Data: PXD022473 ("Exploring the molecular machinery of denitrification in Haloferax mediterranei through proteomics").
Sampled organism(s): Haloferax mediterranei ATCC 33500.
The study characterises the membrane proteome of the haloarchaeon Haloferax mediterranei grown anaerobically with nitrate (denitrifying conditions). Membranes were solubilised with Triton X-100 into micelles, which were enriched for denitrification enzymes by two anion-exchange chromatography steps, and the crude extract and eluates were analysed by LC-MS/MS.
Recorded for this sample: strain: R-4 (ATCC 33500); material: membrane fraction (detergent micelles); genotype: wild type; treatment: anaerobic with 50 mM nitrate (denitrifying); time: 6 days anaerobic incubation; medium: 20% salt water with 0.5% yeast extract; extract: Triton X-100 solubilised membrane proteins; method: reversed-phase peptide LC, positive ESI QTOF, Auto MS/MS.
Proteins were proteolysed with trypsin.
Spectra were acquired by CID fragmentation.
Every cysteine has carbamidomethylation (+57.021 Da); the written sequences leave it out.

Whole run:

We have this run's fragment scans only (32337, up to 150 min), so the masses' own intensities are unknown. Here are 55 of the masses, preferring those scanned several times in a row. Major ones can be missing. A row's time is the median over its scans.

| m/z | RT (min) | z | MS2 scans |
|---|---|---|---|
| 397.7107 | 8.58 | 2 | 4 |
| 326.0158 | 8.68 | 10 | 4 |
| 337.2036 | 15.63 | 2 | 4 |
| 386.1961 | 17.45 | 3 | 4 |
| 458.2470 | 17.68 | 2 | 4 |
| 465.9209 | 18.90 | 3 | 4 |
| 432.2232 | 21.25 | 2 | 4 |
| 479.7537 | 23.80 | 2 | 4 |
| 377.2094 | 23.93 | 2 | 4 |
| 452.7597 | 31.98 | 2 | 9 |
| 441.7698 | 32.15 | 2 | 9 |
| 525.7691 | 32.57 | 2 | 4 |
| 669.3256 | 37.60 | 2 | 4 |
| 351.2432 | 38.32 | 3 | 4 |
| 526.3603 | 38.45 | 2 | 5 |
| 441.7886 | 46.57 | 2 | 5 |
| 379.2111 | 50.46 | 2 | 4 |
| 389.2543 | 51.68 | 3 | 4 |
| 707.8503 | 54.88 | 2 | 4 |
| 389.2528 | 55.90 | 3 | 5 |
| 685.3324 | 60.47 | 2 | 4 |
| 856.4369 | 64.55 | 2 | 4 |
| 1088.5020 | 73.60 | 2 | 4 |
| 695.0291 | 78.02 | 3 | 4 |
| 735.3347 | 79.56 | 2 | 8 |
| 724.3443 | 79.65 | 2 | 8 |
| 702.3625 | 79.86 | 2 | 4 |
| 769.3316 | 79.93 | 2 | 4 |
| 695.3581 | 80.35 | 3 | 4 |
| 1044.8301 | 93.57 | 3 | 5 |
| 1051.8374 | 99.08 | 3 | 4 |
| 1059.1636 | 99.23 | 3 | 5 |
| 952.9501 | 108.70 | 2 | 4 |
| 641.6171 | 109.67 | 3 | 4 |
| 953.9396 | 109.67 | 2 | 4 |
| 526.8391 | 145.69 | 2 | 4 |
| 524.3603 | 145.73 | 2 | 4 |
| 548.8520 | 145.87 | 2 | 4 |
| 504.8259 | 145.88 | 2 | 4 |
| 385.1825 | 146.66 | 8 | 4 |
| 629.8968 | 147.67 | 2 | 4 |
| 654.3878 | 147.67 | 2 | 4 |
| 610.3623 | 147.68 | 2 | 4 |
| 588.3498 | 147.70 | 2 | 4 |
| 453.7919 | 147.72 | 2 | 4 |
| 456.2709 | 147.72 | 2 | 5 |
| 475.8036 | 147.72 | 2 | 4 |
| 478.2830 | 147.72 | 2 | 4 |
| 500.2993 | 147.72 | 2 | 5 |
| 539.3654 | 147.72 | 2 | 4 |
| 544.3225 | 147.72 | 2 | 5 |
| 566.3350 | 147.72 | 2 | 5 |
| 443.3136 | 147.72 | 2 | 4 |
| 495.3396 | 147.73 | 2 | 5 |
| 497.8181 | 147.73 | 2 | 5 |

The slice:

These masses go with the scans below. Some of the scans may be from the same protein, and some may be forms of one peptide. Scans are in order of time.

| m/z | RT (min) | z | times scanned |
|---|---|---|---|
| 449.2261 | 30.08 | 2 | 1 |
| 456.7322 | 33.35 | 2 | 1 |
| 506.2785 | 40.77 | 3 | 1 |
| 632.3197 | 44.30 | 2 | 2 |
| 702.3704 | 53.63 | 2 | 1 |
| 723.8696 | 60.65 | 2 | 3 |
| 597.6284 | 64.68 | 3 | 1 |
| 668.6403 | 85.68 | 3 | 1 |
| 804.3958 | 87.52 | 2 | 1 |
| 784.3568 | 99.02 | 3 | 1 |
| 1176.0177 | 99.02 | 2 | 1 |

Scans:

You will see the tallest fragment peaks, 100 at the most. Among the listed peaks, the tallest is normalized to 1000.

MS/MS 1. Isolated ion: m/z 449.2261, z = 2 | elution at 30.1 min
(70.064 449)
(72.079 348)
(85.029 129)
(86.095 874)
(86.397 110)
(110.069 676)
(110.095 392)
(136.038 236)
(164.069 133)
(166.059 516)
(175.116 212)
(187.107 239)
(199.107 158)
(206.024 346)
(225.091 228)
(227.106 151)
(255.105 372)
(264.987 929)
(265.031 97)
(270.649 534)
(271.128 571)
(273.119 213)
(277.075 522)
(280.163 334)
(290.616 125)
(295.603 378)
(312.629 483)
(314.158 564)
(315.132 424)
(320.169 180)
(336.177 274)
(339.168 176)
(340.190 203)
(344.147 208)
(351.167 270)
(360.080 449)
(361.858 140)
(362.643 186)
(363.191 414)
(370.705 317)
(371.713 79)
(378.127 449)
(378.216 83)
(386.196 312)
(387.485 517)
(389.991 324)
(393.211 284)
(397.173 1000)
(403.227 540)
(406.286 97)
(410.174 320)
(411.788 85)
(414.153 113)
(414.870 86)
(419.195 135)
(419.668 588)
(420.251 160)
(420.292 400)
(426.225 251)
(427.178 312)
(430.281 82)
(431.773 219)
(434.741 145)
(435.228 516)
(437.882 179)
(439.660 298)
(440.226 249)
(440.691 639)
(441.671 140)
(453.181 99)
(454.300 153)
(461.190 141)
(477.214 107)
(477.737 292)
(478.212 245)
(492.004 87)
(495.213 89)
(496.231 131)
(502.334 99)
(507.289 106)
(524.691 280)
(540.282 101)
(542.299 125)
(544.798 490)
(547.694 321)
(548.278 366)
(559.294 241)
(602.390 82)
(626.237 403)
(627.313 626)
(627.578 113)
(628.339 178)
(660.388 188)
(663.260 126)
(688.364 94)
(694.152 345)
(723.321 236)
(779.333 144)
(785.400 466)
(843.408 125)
Fragment assignments:
175.116  y1 +R
403.227  y3 +ID
540.282  y4 +H
270.649  y4^2+
627.313  y5 +S
314.158  y5^2+
370.705  y6^2+ +L
271.128  b2 +[Formyl]-EL
495.213  b4 +SH
723.321  b6 +ID
273.119  y2-17
386.196  y3-17
477.214  b4-18
86.095  immonium L/I
110.069  immonium H
Leading candidate: [Formyl]-ELSHIDR - 85%

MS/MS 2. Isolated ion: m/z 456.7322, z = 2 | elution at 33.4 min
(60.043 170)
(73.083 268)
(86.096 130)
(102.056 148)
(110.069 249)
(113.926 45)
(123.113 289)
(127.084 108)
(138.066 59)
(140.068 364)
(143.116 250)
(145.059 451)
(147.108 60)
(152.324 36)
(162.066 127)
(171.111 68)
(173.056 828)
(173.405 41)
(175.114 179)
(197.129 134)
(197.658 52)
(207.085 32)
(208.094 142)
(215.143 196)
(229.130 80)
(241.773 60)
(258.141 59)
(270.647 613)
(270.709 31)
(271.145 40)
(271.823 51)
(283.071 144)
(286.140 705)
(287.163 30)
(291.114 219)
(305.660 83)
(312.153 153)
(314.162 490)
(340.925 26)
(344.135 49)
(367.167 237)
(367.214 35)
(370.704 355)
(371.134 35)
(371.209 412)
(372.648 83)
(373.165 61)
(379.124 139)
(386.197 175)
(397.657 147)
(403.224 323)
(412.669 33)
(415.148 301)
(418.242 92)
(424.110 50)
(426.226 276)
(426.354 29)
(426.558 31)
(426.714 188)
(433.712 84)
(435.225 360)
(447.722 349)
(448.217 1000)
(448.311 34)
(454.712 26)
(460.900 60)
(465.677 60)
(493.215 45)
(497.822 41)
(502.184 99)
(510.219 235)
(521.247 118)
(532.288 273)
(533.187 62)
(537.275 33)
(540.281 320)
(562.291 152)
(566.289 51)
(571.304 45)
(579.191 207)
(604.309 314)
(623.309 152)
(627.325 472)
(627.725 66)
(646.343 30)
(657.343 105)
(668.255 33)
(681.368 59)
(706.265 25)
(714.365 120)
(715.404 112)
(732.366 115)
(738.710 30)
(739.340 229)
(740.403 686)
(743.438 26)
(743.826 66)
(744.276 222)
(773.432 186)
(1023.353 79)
Against scan 1, the neutral mass is about 15.01 Da heavier. The peaks in common include scan 1's y3, y4, y4^2+, y5, y5^2+ and y6^2+. Moved by the same mass: scan 1's b2 to 286.140, b4 to 510.219.
Fragment assignments:
403.224  y3 +IDR
540.281  y4 +H
270.647  y4^2+
627.325  y5 +S
314.162  y5^2+
740.403  y6 +L
370.704  y6^2+
173.056  b1 +[Carbamyl]-E
286.140  b2 +L
373.165  b3 +S
510.219  b4 +H
623.309  b5 +I
386.197  y3-17
145.059  a1
258.141  a2
447.722  prec-18^2+
448.217  prec-17^2+
60.043  immonium S
86.096  immonium L/I
102.056  immonium E
110.069  immonium H
Leading candidate: [Carbamyl]-ELSHIDR - 90%

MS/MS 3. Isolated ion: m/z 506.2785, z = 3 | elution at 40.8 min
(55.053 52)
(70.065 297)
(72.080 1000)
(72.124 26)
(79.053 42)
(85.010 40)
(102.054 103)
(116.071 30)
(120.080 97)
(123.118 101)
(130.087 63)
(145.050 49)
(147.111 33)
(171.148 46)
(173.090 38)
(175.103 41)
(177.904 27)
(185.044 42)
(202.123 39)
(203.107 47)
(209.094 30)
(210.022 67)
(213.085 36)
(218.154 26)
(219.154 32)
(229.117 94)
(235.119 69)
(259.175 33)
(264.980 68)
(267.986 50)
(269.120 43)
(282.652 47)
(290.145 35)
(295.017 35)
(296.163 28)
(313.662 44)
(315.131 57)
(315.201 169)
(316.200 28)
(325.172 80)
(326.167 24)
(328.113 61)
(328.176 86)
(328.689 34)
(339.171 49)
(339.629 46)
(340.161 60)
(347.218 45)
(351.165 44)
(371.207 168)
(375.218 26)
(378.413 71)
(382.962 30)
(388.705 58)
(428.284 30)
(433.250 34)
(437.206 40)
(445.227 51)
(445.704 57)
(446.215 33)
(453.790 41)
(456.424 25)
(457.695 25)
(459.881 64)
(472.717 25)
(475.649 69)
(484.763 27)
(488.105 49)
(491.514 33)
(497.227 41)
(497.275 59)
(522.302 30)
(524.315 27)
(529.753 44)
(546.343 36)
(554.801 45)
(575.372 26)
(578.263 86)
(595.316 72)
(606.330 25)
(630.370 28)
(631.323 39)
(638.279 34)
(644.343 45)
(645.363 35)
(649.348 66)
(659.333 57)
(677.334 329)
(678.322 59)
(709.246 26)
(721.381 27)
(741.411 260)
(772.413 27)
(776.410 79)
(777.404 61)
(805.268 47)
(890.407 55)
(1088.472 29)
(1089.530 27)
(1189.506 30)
Fragment assignments:
147.111  y1 +K
218.154  y2 +A
315.201  y3 +P
428.284  y4 +I
741.411  y7 +PSE
371.207  y7^2+
235.119  b2 +HP
578.263  b5 +K[Carbamyl]GD
677.334  b6 +V
339.171  b6^2+
776.410  b7 +V
388.705  b7^2+
1089.530  b10 +PSE
130.087  y1-17
445.227  b4-18
446.215  b4-17
659.333  b6-18
70.065  immonium P
72.080  immonium V
102.054  immonium E
Leading candidate: HPK[Carbamyl]GDVVPSEIPAK - 75%; or [Carbamyl]-HPKGDVVPSEIPAK - 5%
Localization is not certain.

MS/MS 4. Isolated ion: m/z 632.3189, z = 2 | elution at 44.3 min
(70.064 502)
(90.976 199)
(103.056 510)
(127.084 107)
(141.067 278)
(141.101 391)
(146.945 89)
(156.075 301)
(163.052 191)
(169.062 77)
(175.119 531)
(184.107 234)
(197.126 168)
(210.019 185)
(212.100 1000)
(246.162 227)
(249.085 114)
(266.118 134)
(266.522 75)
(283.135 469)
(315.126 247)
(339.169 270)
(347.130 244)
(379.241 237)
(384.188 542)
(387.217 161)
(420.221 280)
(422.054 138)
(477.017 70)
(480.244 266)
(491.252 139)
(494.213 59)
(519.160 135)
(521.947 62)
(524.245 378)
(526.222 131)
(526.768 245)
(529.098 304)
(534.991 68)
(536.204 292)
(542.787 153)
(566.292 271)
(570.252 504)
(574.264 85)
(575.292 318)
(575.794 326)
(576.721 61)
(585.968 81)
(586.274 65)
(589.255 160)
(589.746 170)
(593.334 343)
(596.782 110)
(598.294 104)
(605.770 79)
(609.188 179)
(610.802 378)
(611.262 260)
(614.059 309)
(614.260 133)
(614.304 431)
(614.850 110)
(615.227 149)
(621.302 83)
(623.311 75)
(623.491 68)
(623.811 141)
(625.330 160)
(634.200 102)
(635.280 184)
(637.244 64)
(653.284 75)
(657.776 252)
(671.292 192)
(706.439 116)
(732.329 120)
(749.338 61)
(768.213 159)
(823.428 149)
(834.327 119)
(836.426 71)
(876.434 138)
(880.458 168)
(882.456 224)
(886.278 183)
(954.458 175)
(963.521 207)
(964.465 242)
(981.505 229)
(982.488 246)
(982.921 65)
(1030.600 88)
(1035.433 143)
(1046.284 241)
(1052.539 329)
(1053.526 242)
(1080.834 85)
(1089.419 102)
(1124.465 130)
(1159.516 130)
Fragment assignments:
175.119  y1 +R
593.334  y5
823.428  y7 +ET
880.458  y8 +G
981.505  y9 +T
491.252  y9^2+
1052.539  y10 +A
526.768  y10^2+
575.292  y11^2+ +P
212.100  b2 +NP
283.135  b3 +A
384.188  b4 +T
570.252  b6 +GE
671.292  b7 +T
964.465  y9-17
566.292  y11-18^2+
266.118  b3-17
653.284  b7-18
184.107  a2
623.311  prec-18^2+
623.811  prec-17^2+
70.064  immonium P
575.794  y11^2+ 13C
Leading candidate: NPATGETLGTFR - 99%

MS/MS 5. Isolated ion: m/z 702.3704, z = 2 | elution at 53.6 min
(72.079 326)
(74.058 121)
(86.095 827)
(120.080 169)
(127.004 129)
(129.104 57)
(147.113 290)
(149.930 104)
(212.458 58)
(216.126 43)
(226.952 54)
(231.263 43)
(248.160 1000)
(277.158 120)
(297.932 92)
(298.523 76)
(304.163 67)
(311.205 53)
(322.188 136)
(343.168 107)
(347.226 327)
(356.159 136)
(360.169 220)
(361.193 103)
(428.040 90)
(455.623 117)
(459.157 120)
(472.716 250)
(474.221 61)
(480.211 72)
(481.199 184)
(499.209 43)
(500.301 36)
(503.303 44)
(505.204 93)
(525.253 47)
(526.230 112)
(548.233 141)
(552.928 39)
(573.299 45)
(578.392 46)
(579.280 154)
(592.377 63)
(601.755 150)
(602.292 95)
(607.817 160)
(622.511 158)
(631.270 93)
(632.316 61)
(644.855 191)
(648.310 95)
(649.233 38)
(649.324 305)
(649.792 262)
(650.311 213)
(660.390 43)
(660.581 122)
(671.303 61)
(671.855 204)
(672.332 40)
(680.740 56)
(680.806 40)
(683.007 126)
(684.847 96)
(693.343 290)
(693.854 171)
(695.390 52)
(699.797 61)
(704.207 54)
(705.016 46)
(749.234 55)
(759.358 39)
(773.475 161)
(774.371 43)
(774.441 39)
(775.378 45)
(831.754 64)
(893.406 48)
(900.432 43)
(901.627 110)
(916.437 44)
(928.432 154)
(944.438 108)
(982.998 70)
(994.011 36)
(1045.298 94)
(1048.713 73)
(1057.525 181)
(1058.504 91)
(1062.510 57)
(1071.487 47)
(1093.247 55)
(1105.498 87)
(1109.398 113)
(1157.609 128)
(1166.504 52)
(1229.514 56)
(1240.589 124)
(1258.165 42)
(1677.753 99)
Fragment assignments:
147.113  y1 +K
248.160  y2 +T
347.226  y3 +V
660.390  y6 +AEI
773.475  y7 +L
644.855  y11^2+
631.270  b5
944.438  b8 +LAE
472.716  b8^2+
1057.525  b9 +I
322.188  y6-17^2+
356.159  b3-17
1240.589  b11-17
916.437  a8
693.854  prec-17^2+
72.079  immonium V
86.095  immonium L/I
Leading candidate: DRTEELAEIVTK - 98%

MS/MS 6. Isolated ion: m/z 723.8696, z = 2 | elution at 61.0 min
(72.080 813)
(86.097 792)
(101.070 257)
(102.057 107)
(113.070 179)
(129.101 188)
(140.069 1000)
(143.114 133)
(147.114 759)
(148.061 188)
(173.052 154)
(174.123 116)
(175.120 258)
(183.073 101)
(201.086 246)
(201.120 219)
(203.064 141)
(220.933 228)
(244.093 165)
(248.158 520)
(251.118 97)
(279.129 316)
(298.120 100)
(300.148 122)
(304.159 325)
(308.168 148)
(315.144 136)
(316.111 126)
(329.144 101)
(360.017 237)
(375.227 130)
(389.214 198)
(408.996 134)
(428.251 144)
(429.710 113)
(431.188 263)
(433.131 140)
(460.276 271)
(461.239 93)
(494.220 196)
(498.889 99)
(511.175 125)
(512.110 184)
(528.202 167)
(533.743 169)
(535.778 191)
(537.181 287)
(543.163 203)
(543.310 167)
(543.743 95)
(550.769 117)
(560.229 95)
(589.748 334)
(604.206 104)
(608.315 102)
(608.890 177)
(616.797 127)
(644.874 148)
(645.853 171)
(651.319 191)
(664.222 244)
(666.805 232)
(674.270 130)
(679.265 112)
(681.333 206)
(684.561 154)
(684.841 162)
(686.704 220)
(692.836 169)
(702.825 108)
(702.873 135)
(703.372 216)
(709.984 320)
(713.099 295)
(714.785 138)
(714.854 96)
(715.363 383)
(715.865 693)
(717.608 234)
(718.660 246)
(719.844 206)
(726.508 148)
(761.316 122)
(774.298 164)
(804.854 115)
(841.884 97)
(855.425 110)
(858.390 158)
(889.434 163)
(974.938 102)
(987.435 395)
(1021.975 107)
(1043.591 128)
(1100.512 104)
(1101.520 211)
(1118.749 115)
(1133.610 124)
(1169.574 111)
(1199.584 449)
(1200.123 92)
Fragment assignments: none made
Leading candidate: unknown

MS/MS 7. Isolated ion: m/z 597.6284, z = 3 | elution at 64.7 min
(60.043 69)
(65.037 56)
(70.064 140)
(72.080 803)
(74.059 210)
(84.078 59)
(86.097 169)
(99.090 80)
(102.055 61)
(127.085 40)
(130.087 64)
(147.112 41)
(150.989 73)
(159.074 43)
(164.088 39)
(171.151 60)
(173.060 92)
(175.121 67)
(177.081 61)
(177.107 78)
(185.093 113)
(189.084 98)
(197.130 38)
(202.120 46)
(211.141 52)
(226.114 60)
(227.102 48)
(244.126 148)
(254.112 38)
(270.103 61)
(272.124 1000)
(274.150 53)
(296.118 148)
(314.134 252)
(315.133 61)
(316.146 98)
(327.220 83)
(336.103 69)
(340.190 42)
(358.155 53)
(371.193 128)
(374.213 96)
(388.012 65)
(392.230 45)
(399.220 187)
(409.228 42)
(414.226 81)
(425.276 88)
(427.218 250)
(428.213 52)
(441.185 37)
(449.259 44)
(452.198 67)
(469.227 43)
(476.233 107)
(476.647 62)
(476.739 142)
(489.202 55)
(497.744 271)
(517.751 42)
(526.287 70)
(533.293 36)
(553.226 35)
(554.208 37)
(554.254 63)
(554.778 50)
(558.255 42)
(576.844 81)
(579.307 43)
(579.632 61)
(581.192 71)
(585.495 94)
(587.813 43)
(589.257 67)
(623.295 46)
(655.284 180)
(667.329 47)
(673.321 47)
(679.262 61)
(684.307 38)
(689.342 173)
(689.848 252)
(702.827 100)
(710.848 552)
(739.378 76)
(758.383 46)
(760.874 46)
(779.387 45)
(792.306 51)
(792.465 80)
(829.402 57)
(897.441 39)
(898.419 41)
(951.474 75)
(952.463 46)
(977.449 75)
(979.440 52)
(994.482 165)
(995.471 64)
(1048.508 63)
Fragment assignments:
175.121  y1 +R
469.227  y3 +YM
655.284  y5 +DA
897.441  y7 +AK[Carbamyl]
994.482  y8 +P
497.744  y8^2+
710.848  y12^2+
272.124  b3 +GDV
371.193  b4 +V
684.307  b7 +PSE
452.198  y3-17
977.449  y8-17
254.112  b3-18
779.387  b8-18
244.126  a3
314.134  internal-PSE
340.190  internal-EIP
427.218  internal-PSEI
70.064  immonium P
72.080  immonium V
86.097  immonium L/I
102.055  immonium E
Leading candidate: GDVVPSEIPAK[Carbamyl]DAYMR - 90%

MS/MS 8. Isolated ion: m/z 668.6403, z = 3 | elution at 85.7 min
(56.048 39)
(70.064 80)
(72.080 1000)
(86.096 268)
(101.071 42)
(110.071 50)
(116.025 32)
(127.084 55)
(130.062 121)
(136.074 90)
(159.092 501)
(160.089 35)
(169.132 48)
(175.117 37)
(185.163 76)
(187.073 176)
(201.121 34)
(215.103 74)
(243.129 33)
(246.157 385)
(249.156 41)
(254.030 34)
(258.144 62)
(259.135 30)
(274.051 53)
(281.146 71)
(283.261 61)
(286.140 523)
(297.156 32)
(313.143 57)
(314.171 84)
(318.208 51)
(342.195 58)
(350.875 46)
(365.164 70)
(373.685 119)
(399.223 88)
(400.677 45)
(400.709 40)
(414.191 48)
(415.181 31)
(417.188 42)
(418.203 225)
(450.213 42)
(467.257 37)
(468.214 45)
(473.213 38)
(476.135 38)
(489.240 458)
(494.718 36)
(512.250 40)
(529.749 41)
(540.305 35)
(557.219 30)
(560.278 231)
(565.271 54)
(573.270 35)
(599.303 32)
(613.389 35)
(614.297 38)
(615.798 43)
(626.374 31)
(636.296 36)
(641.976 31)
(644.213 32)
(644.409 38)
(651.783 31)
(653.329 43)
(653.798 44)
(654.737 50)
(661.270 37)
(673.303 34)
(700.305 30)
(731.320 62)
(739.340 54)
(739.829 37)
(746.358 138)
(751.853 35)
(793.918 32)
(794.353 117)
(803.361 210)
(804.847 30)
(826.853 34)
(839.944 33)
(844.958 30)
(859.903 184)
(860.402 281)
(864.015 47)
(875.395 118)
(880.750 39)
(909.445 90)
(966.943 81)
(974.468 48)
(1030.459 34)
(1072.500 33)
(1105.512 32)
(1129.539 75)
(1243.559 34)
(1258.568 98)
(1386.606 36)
Fragment assignments:
175.117  y1 +R
246.157  y2 +A
418.203  y4 +GD
489.240  y5 +A
560.278  y6 +A
746.358  y7 +W
373.685  y7^2+
875.395  y8 +E
974.468  y9 +V
1105.512  y10 +M
803.361  y14^2+
859.903  y15^2+ +I
909.445  y16^2+ +V
966.943  y17^2+ +D
187.073  b2 +AD
286.140  b3 +V
399.223  b4 +I
599.303  b6 +EA
450.213  b8^2+ +YH
1030.459  b9 +M
1129.539  b10 +V
565.271  b10^2+
1258.568  b11 +E
365.164  y7-17^2+
794.353  y14-18^2+
258.144  a3
215.103  internal-DV
314.171  internal-IEA
72.080  immonium V
86.096  immonium L/I
110.071  immonium H
136.074  immonium Y
159.092  immonium W
860.402  y15^2+ 13C
Leading candidate: ADVIEAYHMVEWAAGDAR - 90%

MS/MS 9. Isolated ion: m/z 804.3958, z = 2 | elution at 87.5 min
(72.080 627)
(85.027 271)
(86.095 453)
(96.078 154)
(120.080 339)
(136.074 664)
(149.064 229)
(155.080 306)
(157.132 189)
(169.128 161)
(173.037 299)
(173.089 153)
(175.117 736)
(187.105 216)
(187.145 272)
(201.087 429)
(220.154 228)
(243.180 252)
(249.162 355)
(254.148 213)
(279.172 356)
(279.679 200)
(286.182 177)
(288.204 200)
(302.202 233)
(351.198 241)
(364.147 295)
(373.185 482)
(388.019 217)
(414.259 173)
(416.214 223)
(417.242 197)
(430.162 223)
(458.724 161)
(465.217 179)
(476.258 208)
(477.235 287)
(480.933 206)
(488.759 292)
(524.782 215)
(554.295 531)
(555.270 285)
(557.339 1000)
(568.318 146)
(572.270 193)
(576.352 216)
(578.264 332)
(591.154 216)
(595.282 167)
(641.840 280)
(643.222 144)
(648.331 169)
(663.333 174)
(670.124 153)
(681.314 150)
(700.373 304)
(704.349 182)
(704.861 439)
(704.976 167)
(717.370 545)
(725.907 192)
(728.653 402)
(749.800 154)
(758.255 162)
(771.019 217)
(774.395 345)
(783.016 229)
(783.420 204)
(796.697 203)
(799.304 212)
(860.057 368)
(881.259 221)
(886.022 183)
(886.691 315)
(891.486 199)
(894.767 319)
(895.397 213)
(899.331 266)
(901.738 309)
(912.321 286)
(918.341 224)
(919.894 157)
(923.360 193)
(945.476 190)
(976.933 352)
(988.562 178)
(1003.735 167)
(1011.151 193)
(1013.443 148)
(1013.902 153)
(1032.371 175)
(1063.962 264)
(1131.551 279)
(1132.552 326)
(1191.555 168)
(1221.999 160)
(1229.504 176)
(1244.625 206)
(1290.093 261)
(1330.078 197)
Fragment assignments:
175.117  y1 +R
288.204  y2 +L
417.242  y3 +E
554.295  y4 +H
717.370  y5 +Y
945.476  y7 +DI
1131.551  y8 +W
1244.625  y9 +L
704.349  y10^2+ +Y
201.087  b2 +AE
364.147  b3 +Y
477.235  b4 +L
1191.555  b9
173.089  a2
86.095  immonium L/I
136.074  immonium Y
1132.552  y8 13C
Leading candidate: AEYLWDIYHELR - 99%

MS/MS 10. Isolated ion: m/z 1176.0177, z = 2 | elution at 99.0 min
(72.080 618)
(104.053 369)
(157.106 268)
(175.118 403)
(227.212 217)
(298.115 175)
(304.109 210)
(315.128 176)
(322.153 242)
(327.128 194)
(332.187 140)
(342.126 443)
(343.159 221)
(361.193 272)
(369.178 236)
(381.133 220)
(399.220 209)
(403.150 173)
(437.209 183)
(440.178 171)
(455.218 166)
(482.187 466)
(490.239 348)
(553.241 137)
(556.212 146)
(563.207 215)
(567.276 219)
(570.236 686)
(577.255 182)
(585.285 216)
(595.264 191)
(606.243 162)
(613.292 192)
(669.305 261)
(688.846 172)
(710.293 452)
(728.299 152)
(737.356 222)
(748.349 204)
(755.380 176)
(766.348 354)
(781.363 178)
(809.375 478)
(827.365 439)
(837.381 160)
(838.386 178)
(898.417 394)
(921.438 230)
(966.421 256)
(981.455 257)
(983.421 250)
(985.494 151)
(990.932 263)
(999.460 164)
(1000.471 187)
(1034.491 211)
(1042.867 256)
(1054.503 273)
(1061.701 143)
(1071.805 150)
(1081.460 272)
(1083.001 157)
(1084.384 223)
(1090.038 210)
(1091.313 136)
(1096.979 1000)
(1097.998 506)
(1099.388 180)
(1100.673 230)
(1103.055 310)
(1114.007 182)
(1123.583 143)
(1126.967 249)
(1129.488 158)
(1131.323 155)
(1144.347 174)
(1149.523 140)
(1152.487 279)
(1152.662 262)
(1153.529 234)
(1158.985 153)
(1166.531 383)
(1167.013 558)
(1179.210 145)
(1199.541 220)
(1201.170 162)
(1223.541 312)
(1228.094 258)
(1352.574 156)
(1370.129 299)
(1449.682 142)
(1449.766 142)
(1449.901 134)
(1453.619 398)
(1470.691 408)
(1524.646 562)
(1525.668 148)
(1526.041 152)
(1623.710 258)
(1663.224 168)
Fragment assignments:
175.118  y1 +R
361.193  y2 +W
490.239  y3 +E
766.348  y5 +FE
837.381  y6 +A
966.421  y7 +E
1081.460  y8 +D
1152.487  y9 +A
1223.541  y10 +A
1352.574  y11 +E
1453.619  y12 +T
1524.646  y13 +A
1623.710  y14 +V
1096.979  y19^2+
613.292  b6
728.299  b7 +D
827.365  b8 +V
898.417  b9 +A
999.460  b10 +T
1199.541  b12 +EA
748.349  y5-18
482.187  b5-18
595.264  b6-18
710.293  b7-18
809.375  b8-18
981.455  b10-18
585.285  a6
1167.013  prec-18^2+
342.126  internal-PED
399.220  internal-IDVA
570.236  internal-PEDID
669.305  internal-PEDIDV
72.080  immonium V
1000.471  b10 13C
Leading candidate: GTPEDIDVATEAADEAFEEWR - 99%

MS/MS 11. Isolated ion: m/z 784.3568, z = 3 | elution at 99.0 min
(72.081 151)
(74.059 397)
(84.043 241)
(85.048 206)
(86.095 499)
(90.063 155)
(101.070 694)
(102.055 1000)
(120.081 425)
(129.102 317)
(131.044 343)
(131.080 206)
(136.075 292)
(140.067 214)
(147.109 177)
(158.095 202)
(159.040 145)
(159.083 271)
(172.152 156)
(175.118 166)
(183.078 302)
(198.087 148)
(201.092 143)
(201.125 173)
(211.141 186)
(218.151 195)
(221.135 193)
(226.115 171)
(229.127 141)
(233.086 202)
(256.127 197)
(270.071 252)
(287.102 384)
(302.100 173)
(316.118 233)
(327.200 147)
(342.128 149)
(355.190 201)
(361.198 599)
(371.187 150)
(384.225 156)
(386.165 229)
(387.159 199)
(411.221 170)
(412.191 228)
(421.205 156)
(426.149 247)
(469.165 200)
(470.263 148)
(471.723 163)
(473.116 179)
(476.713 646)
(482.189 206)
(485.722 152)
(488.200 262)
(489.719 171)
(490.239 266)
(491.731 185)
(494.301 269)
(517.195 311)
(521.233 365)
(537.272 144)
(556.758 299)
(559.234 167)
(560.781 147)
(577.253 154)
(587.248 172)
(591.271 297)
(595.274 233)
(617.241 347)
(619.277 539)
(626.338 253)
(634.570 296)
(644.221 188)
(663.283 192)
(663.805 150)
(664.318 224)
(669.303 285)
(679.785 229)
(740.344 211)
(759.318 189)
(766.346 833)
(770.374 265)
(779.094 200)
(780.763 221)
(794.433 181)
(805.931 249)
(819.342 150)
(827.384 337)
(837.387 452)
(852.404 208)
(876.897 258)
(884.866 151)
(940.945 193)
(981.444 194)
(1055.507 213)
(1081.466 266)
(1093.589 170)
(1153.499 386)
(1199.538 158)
The same neutral mass as scan 10, at another charge and at about the same time. Recurring here: scan 10's b8, b12, y1, y2, y3, y5, y6 and y8.
Fragment assignments:
175.118  y1 +R
361.198  y2 +W
490.239  y3 +E
619.277  y4 +E
766.346  y5 +F
837.387  y6 +A
1081.466  y8 +DE
256.127  b3 +GTP
827.384  b8
1199.538  b12
158.095  y1-17
482.189  b5-18
595.274  b6-18
981.444  b10-18
131.080  a2
342.128  internal-PED
669.303  internal-PEDIDV
72.081  immonium V
74.059  immonium T
86.095  immonium L/I
102.055  immonium E
120.081  immonium F
Leading candidate: GTPEDIDVATEAADEAFEEWR - 90%

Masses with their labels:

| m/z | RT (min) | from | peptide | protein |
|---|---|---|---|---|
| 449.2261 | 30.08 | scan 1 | [Formyl]-ELSHIDR | putA |
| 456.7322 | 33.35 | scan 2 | [Carbamyl]-ELSHIDR | putA |
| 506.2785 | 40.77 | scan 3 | HPK[Carbamyl]GDVVPSEIPAK (site uncertain) | putA |
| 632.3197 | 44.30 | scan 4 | NPATGETLGTFR | putA |
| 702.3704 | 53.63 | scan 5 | DRTEELAEIVTK | putA |
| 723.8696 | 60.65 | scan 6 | unlabelled | - |
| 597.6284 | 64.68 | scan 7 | GDVVPSEIPAK[Carbamyl]DAYMR | putA |
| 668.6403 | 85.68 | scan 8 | ADVIEAYHMVEWAAGDAR | putA |
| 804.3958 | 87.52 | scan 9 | AEYLWDIYHELR | putA |
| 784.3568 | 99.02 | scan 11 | GTPEDIDVATEAADEAFEEWR | putA |
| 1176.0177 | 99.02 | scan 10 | GTPEDIDVATEAADEAFEEWR | putA |

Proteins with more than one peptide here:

- Scans 1, 2, 3, 4, 5, 7, 8, 9, 10 and 11: 8 peptides of Aldehyde dehydrogenase (putA, I3R3V2). These scans cover residues 27-38, 40-91 and 102-138 of its 507 residues.